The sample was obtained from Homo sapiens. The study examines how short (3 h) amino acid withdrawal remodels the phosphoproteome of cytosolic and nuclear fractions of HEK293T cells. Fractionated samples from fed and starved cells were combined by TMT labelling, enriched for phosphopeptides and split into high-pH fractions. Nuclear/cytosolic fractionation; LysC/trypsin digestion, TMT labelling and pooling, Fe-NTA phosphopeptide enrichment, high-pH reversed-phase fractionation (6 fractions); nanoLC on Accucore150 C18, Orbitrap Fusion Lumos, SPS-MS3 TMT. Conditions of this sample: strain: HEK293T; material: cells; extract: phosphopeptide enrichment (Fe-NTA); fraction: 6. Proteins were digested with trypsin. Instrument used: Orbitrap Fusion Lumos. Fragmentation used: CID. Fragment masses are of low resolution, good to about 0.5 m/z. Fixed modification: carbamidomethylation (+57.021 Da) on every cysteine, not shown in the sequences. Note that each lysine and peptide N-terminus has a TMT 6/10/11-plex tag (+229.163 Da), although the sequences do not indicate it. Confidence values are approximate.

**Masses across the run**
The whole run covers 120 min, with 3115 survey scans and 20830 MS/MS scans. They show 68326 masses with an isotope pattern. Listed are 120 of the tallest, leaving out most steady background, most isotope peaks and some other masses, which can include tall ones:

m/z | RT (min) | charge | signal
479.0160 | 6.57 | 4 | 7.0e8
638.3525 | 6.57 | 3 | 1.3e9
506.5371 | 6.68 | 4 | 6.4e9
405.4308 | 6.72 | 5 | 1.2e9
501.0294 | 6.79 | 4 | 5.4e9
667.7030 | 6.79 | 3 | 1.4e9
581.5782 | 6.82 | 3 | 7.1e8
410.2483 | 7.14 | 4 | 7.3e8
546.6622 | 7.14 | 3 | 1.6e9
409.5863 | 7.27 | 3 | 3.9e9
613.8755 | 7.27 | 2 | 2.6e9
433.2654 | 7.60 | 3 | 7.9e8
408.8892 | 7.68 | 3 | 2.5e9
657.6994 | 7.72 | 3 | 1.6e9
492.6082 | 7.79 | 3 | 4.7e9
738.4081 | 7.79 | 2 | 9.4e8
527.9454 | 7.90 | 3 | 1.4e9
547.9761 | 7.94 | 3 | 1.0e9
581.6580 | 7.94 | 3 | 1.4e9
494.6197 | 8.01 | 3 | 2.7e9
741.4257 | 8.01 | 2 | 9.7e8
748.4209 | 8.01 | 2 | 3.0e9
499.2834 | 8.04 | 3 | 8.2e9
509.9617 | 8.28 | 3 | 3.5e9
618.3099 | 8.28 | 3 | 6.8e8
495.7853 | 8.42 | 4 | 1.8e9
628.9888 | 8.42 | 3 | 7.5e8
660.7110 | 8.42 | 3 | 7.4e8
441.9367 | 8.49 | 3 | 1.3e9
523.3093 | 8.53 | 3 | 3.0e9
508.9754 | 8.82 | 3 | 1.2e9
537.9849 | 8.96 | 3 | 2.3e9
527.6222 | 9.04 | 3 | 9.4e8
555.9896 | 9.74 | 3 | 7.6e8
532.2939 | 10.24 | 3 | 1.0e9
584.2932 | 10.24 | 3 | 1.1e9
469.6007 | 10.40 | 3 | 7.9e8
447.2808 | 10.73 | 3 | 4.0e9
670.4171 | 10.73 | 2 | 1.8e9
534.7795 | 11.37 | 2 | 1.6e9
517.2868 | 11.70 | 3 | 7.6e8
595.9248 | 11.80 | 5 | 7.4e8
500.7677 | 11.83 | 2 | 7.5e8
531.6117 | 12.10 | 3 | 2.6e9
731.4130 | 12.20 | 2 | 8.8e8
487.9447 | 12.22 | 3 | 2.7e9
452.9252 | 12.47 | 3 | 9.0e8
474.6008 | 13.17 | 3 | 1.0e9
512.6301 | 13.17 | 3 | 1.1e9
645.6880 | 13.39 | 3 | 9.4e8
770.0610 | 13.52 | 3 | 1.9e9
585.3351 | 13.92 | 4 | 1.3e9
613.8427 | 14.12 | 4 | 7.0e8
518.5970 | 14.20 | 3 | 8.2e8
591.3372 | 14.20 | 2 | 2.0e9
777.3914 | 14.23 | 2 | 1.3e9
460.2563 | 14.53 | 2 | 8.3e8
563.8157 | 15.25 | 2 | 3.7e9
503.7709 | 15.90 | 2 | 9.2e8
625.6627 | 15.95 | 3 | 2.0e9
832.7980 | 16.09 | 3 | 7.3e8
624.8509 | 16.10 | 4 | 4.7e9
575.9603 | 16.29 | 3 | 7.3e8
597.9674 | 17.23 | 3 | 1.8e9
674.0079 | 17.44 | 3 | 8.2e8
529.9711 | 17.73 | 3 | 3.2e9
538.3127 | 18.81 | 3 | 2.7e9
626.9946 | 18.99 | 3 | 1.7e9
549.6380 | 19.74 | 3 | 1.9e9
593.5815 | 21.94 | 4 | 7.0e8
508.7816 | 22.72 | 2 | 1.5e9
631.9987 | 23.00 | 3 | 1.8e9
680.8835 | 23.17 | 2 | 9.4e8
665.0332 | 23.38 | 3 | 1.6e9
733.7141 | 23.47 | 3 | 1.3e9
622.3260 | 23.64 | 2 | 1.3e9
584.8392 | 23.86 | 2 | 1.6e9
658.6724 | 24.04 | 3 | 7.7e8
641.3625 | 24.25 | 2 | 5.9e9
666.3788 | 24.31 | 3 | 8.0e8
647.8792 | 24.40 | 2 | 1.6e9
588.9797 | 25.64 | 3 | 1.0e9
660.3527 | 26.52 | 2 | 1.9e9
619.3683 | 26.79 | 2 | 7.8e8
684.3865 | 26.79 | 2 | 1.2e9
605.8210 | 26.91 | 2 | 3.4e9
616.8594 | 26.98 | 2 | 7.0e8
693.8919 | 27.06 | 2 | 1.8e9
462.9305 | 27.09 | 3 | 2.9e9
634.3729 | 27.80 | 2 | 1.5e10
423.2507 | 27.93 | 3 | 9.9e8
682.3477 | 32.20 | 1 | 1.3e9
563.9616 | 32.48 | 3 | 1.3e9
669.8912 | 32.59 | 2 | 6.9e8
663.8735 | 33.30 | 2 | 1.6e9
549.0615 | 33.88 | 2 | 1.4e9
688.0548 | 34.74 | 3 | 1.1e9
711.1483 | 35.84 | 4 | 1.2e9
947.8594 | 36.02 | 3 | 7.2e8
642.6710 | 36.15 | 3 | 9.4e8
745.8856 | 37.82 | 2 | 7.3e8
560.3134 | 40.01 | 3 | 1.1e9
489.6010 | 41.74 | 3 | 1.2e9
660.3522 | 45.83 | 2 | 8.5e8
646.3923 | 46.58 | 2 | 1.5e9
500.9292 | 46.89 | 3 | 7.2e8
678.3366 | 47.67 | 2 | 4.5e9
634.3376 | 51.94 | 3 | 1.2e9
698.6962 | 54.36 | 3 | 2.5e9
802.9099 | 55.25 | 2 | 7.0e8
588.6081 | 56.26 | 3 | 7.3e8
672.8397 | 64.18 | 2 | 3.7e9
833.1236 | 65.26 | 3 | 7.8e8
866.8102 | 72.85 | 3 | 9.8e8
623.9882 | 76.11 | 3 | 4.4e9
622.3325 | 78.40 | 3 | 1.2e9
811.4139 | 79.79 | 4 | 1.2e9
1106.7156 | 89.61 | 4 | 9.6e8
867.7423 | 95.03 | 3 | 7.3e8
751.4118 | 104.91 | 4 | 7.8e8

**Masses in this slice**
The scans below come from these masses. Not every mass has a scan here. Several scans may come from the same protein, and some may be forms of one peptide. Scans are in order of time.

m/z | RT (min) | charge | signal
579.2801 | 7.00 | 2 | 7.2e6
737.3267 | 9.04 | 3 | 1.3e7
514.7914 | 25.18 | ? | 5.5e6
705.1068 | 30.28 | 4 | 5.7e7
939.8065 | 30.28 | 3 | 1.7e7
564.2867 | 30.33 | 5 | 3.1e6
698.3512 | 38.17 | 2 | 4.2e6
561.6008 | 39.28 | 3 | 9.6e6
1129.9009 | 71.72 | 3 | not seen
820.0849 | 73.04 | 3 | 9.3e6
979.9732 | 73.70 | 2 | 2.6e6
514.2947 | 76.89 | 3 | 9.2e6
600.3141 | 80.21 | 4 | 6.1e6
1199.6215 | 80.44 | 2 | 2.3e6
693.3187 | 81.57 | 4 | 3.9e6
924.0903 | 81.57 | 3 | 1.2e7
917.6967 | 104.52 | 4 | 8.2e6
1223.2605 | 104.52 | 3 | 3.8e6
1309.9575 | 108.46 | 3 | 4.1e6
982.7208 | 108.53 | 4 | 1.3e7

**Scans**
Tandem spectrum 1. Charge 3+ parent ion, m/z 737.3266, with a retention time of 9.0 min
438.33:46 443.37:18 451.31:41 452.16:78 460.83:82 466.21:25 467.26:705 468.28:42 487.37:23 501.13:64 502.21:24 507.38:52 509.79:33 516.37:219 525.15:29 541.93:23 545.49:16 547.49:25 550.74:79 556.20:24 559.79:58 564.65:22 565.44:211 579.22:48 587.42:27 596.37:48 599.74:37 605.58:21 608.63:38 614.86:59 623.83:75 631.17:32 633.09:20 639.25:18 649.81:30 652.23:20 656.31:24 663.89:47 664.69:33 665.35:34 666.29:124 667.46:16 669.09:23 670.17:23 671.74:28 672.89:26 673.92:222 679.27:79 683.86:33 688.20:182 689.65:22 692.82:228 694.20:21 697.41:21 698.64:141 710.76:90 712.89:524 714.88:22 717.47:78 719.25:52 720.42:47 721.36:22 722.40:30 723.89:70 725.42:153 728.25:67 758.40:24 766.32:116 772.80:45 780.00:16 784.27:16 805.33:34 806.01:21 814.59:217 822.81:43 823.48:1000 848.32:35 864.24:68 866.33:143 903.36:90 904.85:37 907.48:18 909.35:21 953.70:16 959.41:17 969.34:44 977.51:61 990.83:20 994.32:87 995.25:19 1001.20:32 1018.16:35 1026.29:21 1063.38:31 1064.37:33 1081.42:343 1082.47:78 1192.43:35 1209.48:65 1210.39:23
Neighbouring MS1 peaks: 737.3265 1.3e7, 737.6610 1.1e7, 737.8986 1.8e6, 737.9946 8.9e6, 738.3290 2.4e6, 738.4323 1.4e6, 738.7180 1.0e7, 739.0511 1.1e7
Interpretation: PGT(ph)PSDHQSQEASQFER (fairly high)
Fragment annotation: 579.22 y4; 666.29 y5; 866.33 y7; 994.32 y8; 1081.42 y9; 1209.48 y10; 673.92 y11++; 823.48 y14++; 864.24 b6; 565.44 b8++; 719.25 y6-H2O; 848.32 y7-H2O; 467.26 b3-H3PO4; 766.32 b6-H3PO4; 903.36 b7-H3PO4; 452.16 b7-H3PO4++; 516.37 b8-H3PO4++; 559.79 b9-H3PO4++; 623.83 b10-H3PO4++; 688.20 b11-H3PO4++; 723.89 b12-H3PO4++; 969.34 b16-H3PO4++; 468.28 b3-H3PO4 isotope; 667.46 y5 isotope; 995.25 y8 isotope; 1082.47 y9 isotope; 1210.39 y10 isotope

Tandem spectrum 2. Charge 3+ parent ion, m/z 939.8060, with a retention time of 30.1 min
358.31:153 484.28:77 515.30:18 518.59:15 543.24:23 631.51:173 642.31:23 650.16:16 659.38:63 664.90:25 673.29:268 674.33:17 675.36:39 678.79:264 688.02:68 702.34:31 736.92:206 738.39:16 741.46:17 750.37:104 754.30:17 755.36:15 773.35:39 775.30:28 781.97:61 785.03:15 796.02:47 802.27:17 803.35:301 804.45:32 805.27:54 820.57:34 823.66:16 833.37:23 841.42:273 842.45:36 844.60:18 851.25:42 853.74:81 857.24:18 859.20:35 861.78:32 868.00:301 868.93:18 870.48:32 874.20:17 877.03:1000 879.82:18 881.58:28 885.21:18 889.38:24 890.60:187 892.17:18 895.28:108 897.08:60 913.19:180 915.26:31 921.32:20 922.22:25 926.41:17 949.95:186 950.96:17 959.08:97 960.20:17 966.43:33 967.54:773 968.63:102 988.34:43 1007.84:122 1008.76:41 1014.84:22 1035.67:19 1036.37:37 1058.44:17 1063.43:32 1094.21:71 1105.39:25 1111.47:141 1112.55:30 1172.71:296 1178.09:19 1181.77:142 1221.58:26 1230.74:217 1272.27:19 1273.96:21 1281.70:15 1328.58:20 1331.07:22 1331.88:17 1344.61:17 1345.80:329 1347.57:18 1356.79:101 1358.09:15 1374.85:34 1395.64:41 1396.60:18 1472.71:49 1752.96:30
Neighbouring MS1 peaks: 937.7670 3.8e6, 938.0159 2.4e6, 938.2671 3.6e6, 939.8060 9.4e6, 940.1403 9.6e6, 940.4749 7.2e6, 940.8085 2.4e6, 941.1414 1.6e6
Interpretation: QPGYQPPNPHPGPSS(ph)PPAAPASK (fairly high) / QPGYQPPNPHPGPS(ph)SPPAAPASK (very low)
Positional isomers that this scan does not fully resolve.
Fragment annotation (top candidate): 631.51 y4; 702.34 y5; 773.35 y6; 870.48 y7; 967.54 y8; 1472.71 y13; 736.92 y13++; 1007.84 y18++; 1230.74 y22++; 675.36 b4; 803.35 b5; 1111.47 b8; 1345.80 b10; 673.29 b10++; 750.37 b12++; 1374.85 y13-H3PO4; 688.02 y13-H3PO4++; 959.08 y18-H3PO4++; 1181.77 y22-H3PO4++; 1752.96 b15-H3PO4; 877.03 b15-H3PO4++; 1172.71 b22-H3PO4++; 358.31 b1 or y1-H2O; 853.74 y15++ or y7-NH3; 804.45 b5 isotope; 968.63 y8 isotope; 1112.55 b8 isotope

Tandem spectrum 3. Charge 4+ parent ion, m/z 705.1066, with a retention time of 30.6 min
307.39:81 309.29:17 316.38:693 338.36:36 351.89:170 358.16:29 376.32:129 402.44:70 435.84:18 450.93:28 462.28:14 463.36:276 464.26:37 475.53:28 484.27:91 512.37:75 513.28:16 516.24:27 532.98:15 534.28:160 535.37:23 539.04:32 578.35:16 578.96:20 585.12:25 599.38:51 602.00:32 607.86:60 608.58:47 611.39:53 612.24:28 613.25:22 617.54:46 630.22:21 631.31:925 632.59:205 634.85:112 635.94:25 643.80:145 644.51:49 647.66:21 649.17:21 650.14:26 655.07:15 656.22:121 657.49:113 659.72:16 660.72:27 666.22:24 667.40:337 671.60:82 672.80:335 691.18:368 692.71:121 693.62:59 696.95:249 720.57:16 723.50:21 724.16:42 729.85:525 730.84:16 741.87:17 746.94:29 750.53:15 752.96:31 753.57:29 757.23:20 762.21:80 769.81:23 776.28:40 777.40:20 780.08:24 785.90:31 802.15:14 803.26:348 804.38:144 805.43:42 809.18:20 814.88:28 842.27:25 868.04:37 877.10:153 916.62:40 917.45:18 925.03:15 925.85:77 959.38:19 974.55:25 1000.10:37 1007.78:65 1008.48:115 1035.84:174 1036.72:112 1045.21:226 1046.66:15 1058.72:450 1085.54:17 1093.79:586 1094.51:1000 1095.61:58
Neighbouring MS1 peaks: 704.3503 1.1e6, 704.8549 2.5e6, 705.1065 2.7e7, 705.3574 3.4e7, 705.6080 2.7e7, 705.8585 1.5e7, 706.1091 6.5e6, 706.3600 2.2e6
Interpretation: QPGYQPPNPHPGPSS(ph)PPAAPASK (fairly high) / QPGYQPPNPHPGPS(ph)SPPAAPASK (very low)
Positional isomers that this scan does not fully resolve.
Fragment annotation (top candidate): 376.32 y1; 463.36 y2; 534.28 y3; 631.31 y4; 316.38 y4++; 351.89 y5++; 1008.48 y18++; 512.37 b3; 803.26 b5; 1058.72 b18++; 516.24 y3-H2O; 877.10 b15-H3PO4++; 1045.21 b19-H3PO4++; 484.27 a3 or y8++; 1093.79 b20-H3PO4++ or b19++; 464.26 y2 isotope; 513.28 b3 isotope; 535.37 y3 isotope; 804.38 b5 isotope

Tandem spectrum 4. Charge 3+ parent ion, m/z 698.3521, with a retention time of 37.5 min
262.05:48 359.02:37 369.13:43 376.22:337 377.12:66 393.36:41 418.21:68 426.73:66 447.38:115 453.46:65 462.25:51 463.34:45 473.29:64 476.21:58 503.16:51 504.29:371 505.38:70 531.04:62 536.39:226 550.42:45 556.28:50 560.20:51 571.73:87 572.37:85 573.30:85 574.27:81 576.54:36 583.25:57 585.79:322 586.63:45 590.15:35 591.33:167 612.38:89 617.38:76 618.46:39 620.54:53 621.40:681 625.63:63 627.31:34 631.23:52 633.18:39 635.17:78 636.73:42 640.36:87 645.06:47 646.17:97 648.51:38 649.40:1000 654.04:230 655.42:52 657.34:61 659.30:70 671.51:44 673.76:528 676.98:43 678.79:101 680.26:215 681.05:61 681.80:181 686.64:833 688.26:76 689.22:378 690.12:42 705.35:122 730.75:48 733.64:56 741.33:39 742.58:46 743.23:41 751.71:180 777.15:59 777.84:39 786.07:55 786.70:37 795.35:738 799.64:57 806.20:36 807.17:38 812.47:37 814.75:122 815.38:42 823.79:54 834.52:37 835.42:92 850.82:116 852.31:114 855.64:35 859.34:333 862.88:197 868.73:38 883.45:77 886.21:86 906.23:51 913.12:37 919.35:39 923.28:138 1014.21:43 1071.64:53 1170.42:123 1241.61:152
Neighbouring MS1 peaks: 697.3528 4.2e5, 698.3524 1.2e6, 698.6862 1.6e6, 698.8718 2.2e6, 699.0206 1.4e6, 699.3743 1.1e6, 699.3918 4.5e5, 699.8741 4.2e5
Interpretation: YT(ph)PSQQGVAFNSGAK (medium) / Y(ph)TPSQQGVAFNSGAK (very low)
Positional isomers that this scan does not fully resolve.
Fragment annotation (top candidate): 376.22 y1; 447.38 y2; 504.29 y3; 591.33 y4; 705.35 y5; 852.31 y6; 923.28 y7; 462.25 y7++; 886.21 b5; 536.39 b7++; 1170.42 b8; 585.79 b8++; 1241.61 b9; 621.40 b9++; 795.35 b12++; 859.34 b14++; 835.42 y6-NH3; 476.21 b2-H3PO4; 572.37 b9-H3PO4++; 612.38 b9-H2O++; 646.17 b10-H3PO4++; 814.75 b13-H2O++; 751.71 b11++ or y13-H2O++; 850.82 y14++ or b14-H2O++; 377.12 y1 isotope; 505.38 y3 isotope

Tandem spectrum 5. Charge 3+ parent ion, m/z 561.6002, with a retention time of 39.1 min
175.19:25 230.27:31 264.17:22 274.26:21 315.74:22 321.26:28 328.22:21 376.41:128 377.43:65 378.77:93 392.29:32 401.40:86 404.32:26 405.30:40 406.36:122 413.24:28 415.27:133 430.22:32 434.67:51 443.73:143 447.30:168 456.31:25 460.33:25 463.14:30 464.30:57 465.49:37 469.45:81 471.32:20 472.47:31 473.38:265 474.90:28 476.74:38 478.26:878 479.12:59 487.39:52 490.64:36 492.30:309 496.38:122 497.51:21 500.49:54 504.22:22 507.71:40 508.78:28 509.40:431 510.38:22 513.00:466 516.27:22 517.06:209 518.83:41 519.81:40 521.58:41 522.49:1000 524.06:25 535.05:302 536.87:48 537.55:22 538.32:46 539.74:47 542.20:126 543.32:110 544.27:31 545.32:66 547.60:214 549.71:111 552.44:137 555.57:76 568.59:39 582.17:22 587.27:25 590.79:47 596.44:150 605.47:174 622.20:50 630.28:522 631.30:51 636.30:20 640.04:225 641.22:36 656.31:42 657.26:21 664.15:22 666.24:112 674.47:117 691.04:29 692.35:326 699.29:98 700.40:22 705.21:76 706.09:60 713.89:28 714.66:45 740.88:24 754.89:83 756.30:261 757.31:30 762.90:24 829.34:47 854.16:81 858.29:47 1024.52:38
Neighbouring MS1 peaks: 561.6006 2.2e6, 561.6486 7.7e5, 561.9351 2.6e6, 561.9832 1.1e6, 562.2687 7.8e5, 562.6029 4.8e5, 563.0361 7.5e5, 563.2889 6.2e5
Interpretation: FDLSHGS(ph)PQMVR (high)
Fragment annotation: 175.19 y1; 274.26 y2; 405.30 y3; 630.28 y5; 854.16 y7; 496.38 y8++; 596.44 y10++; 492.30 b2; 605.47 b3; 692.35 b4; 829.34 b5; 415.27 b5++; 443.73 b6++; 640.04 b9++; 754.89 b11++; 699.29 y6-H3PO4; 756.30 y7-H3PO4; 378.77 y7-H3PO4++; 447.30 y8-H3PO4++; 547.60 y10-H3PO4++; 674.47 b4-H2O; 478.26 b7-H3PO4++; 590.79 b9-H3PO4++; 656.31 b10-H3PO4++; 464.30 a2; 631.30 y5 isotope; 700.40 y6-H3PO4 isotope; 757.31 y7-H3PO4 isotope

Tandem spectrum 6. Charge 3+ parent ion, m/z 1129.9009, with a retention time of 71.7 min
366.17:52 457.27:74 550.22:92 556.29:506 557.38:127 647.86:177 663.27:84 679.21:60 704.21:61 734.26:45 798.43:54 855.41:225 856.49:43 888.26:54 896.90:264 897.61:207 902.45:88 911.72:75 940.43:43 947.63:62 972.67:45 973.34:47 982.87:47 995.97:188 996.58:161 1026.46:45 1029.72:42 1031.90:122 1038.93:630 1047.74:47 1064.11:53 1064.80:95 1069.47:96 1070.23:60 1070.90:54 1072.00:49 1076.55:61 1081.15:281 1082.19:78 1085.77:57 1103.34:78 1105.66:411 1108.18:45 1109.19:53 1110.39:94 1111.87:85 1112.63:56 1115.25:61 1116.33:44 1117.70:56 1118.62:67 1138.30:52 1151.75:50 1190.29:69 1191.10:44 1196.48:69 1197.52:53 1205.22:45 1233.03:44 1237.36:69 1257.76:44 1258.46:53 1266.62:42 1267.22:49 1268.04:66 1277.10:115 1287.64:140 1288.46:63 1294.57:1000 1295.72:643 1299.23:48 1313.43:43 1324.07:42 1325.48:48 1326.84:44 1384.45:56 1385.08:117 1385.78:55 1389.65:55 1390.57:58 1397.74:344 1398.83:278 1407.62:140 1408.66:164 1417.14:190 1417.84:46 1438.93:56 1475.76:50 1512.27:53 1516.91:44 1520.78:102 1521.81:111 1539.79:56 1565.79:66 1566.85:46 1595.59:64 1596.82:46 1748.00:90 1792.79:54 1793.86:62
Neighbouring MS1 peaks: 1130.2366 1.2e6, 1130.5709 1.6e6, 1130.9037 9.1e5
Interpretation: NLVPTTPGESTAPAQVSTLPQS(ph)PAALSSSNR (fairly high)
Fragment annotation: 550.22 y5; 663.27 y6; 734.26 y7; 902.45 y9; 1069.47 y10; 1294.57 y12; 647.86 y12++; 1407.62 y13; 798.43 y15++; 995.97 y19++; 1031.90 y20++; 1190.29 y23++; 1267.22 y25++; 457.27 b2; 556.29 b3; 855.41 b6; 1397.74 b12; 1565.79 b14; 896.90 b16++; 940.43 b17++; 1047.74 b19++; 1389.65 y13-H2O; 1076.55 y22-H3PO4++; 1038.93 b19-H2O++; 1417.14 y28++ or y29-H3PO4++; 557.38 b3 isotope; 856.49 b6 isotope; 1295.72 y12 isotope; 1398.83 b12 isotope; 1566.85 b14 isotope

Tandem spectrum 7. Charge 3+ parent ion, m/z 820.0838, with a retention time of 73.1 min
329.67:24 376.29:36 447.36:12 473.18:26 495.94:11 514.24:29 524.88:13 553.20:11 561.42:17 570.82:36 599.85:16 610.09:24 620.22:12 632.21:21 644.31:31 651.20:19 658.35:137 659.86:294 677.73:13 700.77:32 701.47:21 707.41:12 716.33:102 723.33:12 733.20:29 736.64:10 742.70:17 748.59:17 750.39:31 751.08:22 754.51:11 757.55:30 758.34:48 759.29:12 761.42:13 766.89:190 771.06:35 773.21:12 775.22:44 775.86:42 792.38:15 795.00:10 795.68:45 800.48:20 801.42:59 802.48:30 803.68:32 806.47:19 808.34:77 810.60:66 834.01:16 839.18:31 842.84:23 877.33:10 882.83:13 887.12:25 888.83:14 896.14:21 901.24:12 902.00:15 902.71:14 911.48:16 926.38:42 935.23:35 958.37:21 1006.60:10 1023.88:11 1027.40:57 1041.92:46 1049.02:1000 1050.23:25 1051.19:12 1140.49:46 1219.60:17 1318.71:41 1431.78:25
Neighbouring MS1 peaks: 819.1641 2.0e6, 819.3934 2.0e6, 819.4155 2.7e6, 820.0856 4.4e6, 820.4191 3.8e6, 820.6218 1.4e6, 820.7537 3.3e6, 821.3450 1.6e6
Interpretation: SSDITSDLGNVLTS(ph)TPNAK (low) / SSDITSDLGNVLTST(ph)PNAK (low)
Positional isomers that this scan does not fully resolve.
Fragment annotation (top candidate): 658.35 y4; 329.67 y4++; 926.38 y6; 1027.40 y7; 514.24 y7++; 1140.49 y8; 570.82 y8++; 632.21 b4; 733.20 b5; 935.23 b7; 1318.71 b11; 659.86 b11++; 1431.78 b12; 716.33 b12++; 766.89 b13++; 1041.92 b18++; 771.06 y13-H3PO4++; 801.42 b14-H3PO4++

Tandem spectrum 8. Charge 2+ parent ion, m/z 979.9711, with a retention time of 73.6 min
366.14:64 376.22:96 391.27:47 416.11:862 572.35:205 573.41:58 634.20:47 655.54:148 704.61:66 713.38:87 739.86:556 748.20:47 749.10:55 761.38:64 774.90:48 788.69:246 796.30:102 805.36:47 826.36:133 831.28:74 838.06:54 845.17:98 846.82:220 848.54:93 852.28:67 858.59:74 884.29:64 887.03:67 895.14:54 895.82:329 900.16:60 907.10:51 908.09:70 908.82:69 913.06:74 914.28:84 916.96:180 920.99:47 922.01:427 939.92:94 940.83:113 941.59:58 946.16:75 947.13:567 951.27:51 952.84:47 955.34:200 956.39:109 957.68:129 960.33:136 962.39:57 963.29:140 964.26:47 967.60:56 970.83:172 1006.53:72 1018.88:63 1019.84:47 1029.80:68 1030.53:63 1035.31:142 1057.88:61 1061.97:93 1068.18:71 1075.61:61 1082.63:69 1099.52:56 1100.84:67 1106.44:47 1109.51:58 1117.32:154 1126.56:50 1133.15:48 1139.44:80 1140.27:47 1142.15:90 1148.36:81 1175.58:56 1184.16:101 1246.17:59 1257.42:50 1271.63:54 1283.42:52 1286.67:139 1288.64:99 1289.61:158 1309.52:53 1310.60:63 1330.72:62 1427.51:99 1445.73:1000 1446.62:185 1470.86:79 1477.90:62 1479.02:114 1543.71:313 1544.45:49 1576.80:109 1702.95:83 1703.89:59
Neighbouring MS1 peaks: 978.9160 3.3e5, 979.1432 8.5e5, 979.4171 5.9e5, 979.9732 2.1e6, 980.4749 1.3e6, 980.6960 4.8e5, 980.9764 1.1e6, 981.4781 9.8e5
Interpretation: ADPSLLGFSVNAS(ph)SER (medium) / ADPSLLGFSVNASS(ph)ER (very low)
Positional isomers that this scan does not fully resolve.
Fragment annotation (top candidate): 391.27 y3; 1543.71 y14; 416.11 b2; 713.38 b5; 826.36 b6; 1030.53 b8; 1117.32 b9; 1330.72 b11; 831.28 y8-H3PO4; 1035.31 y10-H3PO4; 1148.36 y11-H3PO4; 1445.73 y14-H3PO4; 1099.52 b9-H2O; 1470.86 b13-H3PO4; 572.35 a4; 970.83 precursor-H2O++

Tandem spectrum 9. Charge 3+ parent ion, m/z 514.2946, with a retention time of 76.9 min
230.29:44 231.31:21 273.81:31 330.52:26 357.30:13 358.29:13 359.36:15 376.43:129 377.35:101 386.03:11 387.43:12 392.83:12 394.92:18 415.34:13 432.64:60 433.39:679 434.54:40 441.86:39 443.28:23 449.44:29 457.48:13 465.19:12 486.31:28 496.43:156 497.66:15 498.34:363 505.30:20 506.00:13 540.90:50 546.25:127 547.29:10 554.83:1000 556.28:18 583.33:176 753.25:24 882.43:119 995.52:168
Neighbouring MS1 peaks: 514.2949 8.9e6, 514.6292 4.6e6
Interpretation: SGLS(ph)DIILGK (medium) / S(ph)GLSDIILGK (very low)
Positional isomers that this scan does not fully resolve.
Fragment annotation (top candidate): 433.39 y2; 273.81 y3++; 330.52 y4++; 882.43 b6; 441.86 b6++; 995.52 b7; 498.34 b7++; 554.83 b8++; 583.33 b9++; 432.64 b6-H2O++; 449.44 b7-H3PO4++; 376.43 y1 or b5-H2O++; 434.54 y2 isotope

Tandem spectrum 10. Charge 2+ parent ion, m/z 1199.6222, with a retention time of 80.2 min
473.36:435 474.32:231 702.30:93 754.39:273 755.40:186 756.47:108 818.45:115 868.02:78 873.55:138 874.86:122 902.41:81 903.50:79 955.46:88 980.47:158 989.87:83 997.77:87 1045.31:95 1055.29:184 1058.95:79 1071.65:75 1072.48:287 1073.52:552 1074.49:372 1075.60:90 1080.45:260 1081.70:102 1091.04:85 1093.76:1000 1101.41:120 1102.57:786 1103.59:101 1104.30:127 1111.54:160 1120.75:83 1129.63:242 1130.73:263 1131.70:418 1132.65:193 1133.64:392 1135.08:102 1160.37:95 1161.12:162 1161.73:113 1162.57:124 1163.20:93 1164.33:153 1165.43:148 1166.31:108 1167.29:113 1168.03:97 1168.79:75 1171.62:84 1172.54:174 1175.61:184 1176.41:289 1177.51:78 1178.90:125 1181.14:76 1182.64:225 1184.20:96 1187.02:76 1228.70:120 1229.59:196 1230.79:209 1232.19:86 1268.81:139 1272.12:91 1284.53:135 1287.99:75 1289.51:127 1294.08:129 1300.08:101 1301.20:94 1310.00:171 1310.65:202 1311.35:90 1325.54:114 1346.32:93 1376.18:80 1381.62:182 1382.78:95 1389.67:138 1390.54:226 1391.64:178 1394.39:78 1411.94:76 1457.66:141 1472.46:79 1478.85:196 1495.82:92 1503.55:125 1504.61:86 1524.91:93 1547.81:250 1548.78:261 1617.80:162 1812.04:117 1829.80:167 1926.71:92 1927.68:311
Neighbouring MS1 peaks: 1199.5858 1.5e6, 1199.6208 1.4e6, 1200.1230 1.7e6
Interpretation: ALSSGGSITS(ph)PPLS(ph)PALPK (medium) / ALSSGGSIT(ph)SPPLS(ph)PALPK (very low)
Positional isomers that this scan does not fully resolve.
Fragment annotation (top candidate): 754.39 y5; 1131.70 y8; 1228.70 y9; 702.30 b6; 902.41 b8; 1130.73 y9-H3PO4; 1072.48 b10-H3PO4; 473.36 y2 or a3; 1132.65 y8 isotope

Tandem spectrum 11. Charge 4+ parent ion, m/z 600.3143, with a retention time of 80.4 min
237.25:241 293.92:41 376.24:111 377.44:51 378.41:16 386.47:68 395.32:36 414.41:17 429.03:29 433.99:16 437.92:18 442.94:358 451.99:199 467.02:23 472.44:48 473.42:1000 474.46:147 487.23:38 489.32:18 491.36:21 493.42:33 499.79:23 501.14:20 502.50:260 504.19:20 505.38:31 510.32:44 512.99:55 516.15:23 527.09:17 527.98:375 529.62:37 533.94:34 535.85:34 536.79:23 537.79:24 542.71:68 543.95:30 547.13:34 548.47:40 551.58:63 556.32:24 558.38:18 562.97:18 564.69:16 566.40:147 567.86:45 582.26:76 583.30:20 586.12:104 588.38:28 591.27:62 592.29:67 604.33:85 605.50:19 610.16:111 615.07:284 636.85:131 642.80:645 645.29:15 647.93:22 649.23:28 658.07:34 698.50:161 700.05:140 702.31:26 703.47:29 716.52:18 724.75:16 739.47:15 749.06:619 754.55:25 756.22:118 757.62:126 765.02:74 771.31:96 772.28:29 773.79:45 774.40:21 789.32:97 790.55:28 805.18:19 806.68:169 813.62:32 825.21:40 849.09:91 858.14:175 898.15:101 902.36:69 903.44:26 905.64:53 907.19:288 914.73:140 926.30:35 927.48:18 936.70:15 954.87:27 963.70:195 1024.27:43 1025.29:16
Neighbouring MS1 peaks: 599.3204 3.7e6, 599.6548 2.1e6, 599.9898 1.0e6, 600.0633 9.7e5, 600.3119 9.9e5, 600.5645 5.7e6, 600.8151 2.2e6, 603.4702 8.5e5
Interpretation: ALSSGGSITS(ph)PPLS(ph)PALPK (fairly high) / ALSSGGSIT(ph)SPPLS(ph)PALPK (very low)
Positional isomers that this scan does not fully resolve.
Fragment annotation (top candidate): 376.24 y1; 473.42 y2; 237.25 y2++; 754.55 y5; 615.07 y9++; 698.50 y10++; 749.06 y11++; 849.09 y13++; 588.38 b4; 702.31 b6; 789.32 b7; 902.36 b8; 502.50 b9++; 907.19 b16++; 963.70 b17++; 700.05 y11-H3PO4++; 771.31 b7-H2O; 858.14 b16-H3PO4++; 898.15 b16-H2O++; 914.73 b17-H3PO4++; 586.12 b10++ or y3; 474.46 y2 isotope; 772.28 b7-H2O isotope

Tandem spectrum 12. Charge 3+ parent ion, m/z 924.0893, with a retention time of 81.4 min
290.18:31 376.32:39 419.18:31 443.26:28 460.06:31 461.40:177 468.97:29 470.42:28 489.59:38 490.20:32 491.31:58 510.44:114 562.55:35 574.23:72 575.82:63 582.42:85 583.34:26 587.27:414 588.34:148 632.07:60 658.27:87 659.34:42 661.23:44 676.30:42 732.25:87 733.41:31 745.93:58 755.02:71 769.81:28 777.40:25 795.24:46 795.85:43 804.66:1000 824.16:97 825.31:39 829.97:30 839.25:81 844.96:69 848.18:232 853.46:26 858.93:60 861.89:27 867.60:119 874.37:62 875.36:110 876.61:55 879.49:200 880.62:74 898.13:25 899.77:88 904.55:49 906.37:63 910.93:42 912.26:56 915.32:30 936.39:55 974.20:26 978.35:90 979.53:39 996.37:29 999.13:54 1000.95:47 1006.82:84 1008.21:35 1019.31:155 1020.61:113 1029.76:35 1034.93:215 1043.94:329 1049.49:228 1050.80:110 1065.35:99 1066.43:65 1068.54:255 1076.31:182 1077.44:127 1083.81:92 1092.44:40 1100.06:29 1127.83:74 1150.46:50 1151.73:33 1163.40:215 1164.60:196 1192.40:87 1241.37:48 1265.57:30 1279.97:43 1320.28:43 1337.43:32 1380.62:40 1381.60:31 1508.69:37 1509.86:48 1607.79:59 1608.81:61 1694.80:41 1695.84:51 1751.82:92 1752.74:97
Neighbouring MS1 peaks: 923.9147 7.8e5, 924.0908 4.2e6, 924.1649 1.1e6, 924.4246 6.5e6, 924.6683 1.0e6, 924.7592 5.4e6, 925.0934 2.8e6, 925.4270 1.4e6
Interpretation: NVMSAFGLTDDQVSGPPS(ph)APAEDR (high)
Fragment annotation: 290.18 y2; 419.18 y3; 490.20 y4; 587.27 y5; 658.27 y6; 1019.31 y9; 510.44 y9++; 1076.31 y10; 1163.40 y11; 582.42 y11++; 443.26 b2; 574.23 b3; 661.23 b4; 732.25 b5; 879.49 b6; 936.39 b7; 1049.49 b8; 1150.46 b9; 1265.57 b10; 1380.62 b11; 1508.69 b12; 1607.79 b13; 804.66 b13++; 1694.80 b14; 848.18 b14++; 1751.82 b15; 978.35 y10-H3PO4; 1065.35 y11-H3PO4; 867.60 b15-H2O++; 1043.94 b19-H3PO4++; 1192.40 b22-H3PO4++; 588.34 y5 isotope; 659.34 y6 isotope; 733.41 b5 isotope; 880.62 b6 isotope; 979.53 y10-H3PO4 isotope; 1066.43 y11-H3PO4 isotope; 1077.44 y10 isotope; 1381.60 b11 isotope; 1608.81 b13 isotope; 1695.84 b14 isotope; 1752.74 b15 isotope

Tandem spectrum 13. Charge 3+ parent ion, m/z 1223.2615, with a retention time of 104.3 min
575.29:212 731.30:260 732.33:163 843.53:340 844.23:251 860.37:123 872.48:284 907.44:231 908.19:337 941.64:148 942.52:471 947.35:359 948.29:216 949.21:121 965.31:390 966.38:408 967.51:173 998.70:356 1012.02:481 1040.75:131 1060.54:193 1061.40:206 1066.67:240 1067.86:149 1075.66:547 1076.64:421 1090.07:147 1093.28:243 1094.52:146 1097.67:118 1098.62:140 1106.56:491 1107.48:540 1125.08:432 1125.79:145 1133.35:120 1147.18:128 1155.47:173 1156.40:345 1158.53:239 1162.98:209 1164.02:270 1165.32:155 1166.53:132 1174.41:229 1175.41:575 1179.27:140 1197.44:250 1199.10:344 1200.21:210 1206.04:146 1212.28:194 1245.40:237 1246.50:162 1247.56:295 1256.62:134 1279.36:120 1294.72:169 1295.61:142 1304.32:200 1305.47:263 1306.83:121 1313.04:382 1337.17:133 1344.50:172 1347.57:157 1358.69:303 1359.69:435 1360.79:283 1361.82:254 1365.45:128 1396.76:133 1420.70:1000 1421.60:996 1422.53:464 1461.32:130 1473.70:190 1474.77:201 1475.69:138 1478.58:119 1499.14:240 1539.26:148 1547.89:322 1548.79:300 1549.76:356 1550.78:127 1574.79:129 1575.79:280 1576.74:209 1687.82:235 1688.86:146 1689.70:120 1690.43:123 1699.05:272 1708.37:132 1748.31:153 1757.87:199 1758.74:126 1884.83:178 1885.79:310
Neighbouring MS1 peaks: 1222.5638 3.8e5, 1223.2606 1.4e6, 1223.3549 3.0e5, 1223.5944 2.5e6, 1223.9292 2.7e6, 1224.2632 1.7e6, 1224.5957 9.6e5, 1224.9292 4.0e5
Interpretation: SLEQYDQVLDGAHGAS(ph)LTDLANLSEGVSLAER (fairly high)
Fragment annotation: 575.29 y5; 731.30 y7; 860.37 y8; 947.35 y9; 1174.41 y11; 1245.40 y12; 1358.69 y13; 1473.70 y14; 1574.79 y15; 1687.82 y16; 965.31 b6; 1093.28 b7; 1305.47 b9; 1420.70 b10; 843.53 b13++; 1155.47 b19++; 1212.28 b20++; 1247.56 b21++; 998.70 b17-H3PO4++; 1106.56 b19-H3PO4++; 1162.98 b20-H3PO4++; 1060.54 y10 or y20++; 948.29 y9 isotope; 1246.50 y12 isotope; 1421.60 b10 isotope; 1474.77 y14 isotope; 1688.86 y16 isotope

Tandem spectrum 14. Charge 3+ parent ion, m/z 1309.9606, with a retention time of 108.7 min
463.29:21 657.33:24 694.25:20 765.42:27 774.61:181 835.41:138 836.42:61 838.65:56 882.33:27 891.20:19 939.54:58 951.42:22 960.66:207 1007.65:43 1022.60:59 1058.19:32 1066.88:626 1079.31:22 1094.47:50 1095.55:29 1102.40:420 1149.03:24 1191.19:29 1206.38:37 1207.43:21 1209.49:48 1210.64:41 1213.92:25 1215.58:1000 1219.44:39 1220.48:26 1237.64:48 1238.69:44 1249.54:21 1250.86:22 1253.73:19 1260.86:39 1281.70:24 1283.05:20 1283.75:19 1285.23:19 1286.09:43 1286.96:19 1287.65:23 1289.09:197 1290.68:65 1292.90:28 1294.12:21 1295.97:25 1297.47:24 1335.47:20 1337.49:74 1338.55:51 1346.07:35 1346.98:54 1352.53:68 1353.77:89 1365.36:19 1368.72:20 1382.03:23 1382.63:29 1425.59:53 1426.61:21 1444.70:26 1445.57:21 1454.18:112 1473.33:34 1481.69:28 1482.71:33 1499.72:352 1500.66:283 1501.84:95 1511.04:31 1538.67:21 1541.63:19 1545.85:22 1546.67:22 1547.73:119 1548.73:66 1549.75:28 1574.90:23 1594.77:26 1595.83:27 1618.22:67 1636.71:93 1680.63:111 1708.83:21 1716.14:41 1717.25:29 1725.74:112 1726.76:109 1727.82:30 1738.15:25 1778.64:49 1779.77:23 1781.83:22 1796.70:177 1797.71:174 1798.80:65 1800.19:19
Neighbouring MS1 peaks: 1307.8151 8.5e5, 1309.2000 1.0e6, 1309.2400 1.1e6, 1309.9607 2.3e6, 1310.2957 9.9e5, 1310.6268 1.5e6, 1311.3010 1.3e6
Interpretation: ST(ph)PVSQLGSADFPEAPDPFQPLGADSGDPFQSK (medium) / S(ph)TPVSQLGSADFPEAPDPFQPLGADSGDPFQSK (very low) / STPVS(ph)QLGSADFPEAPDPFQPLGADSGDPFQSK (very low)
Positional isomers that this scan does not fully resolve.
Fragment annotation (top candidate): 463.29 y2; 835.41 y5; 1094.47 y8; 1209.49 y9; 1547.73 y13; 774.61 y13++; 960.66 y16++; 1066.88 y18++; 1102.40 y19++; 1215.58 y21++; 1289.09 y22++; 1346.07 y23++; 1454.18 y26++; 694.25 b4; 1237.64 b10; 1352.53 b11; 1499.72 b12; 1725.74 b14; 1796.70 b15; 1368.72 b25-H3PO4++; 836.42 y5 isotope; 1095.55 y8 isotope; 1210.64 y9 isotope; 1238.69 b10 isotope; 1500.66 b12 isotope; 1548.73 y13 isotope; 1726.76 b14 isotope; 1797.71 b15 isotope

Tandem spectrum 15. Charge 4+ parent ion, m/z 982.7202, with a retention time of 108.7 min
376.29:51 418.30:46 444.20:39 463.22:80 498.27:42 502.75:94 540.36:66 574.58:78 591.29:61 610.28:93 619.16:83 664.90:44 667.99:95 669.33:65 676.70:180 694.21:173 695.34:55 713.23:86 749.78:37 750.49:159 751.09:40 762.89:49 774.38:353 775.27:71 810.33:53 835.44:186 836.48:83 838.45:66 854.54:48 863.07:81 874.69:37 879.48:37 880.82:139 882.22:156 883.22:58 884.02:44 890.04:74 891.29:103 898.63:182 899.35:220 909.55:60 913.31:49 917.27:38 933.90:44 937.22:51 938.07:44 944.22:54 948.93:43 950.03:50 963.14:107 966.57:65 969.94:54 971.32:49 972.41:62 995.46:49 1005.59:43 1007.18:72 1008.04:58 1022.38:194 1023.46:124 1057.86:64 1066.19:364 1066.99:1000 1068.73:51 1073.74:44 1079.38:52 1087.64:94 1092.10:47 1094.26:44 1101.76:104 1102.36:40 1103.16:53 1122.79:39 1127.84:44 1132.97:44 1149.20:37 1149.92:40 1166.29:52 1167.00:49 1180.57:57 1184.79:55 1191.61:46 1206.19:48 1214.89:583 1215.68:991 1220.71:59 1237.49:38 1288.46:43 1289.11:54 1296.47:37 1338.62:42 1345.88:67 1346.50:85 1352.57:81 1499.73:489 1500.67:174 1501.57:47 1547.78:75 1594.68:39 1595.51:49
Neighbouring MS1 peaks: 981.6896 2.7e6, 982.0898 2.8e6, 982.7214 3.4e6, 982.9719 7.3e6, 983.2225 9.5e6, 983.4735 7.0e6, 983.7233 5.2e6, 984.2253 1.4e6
Interpretation: ST(ph)PVSQLGSADFPEAPDPFQPLGADSGDPFQSK (medium) / S(ph)TPVSQLGSADFPEAPDPFQPLGADSGDPFQSK (very low) / STPVS(ph)QLGSADFPEAPDPFQPLGADSGDPFQSK (very low)
Positional isomers that this scan does not fully resolve.
Fragment annotation (top candidate): 376.29 y1; 463.22 y2; 591.29 y3; 835.44 y5; 1547.78 y13; 774.38 y13++; 1066.99 y18++; 1101.76 y19++; 1214.89 y21++; 1346.50 y23++; 498.27 b2; 694.21 b4; 1022.38 b7; 1079.38 b8; 1237.49 b10; 1352.57 b11; 676.70 b11++; 1499.73 b12; 891.29 b6-H2O; 898.63 b16-H3PO4++; 695.34 b4 isotope; 836.48 y5 isotope; 1023.46 b7 isotope; 1500.67 b12 isotope

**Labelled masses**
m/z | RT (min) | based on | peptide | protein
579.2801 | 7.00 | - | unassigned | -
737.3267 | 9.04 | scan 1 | PGT(ph)PSDHQSQEASQFER | GIGYF2
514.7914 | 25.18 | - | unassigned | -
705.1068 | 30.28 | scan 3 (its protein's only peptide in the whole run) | QPGYQPPNPHPGPSS(ph)PPAAPASK (site uncertain) | RPP25 (rests on one peptide)
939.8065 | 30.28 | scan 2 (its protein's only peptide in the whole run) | QPGYQPPNPHPGPSS(ph)PPAAPASK (site uncertain) | RPP25 (rests on one peptide)
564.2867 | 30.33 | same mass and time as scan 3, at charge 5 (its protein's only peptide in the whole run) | QPGYQPPNPHPGPSS(ph)PPAAPASK (site uncertain) | RPP25 (rests on one peptide)
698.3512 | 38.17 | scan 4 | YT(ph)PSQQGVAFNSGAK (site uncertain) | SNW1
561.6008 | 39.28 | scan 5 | FDLSHGS(ph)PQMVR | KSR1
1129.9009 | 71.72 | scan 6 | NLVPTTPGESTAPAQVSTLPQS(ph)PAALSSSNR | ZC3HAV1
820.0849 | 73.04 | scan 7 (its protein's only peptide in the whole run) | SSDITSDLGNVLTS(ph)TPNAK (site uncertain) | ACBD5 (or a close relative) (rests on one peptide)
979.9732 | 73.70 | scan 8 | ADPSLLGFSVNAS(ph)SER (site uncertain) | GIGYF2
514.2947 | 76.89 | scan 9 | SGLS(ph)DIILGK (site uncertain) | EPS15L1
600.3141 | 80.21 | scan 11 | ALSSGGSITS(ph)PPLS(ph)PALPK (site uncertain) | GIGYF2
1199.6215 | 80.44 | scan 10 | ALSSGGSITS(ph)PPLS(ph)PALPK (site uncertain) | GIGYF2
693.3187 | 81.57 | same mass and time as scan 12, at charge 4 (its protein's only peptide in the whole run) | NVMSAFGLTDDQVSGPPS(ph)APAEDR | TFG (rests on one peptide)
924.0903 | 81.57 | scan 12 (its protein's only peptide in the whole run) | NVMSAFGLTDDQVSGPPS(ph)APAEDR | TFG (rests on one peptide)
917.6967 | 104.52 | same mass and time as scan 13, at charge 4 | SLEQYDQVLDGAHGAS(ph)LTDLANLSEGVSLAER | EPS15L1
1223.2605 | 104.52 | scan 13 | SLEQYDQVLDGAHGAS(ph)LTDLANLSEGVSLAER | EPS15L1
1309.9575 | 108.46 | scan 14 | ST(ph)PVSQLGSADFPEAPDPFQPLGADSGDPFQSK (site uncertain) | EPS15L1
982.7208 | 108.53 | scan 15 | ST(ph)PVSQLGSADFPEAPDPFQPLGADSGDPFQSK (site uncertain) | EPS15L1

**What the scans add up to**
- Scans 1, 8, 10 and 11: 3 peptides of GRB10-interacting GYF protein 2 (GIGYF2, Q6Y7W6). These scans cover residues 17-35, 380-396 and 1272-1287 of its 1299 residues.
- Scans 9, 13, 14 and 15: 3 peptides of Epidermal growth factor receptor substrate 15-like 1 (EPS15L1, Q9UBC2). These scans cover residues 46-55, 560-591 and 796-828 of its 864 residues.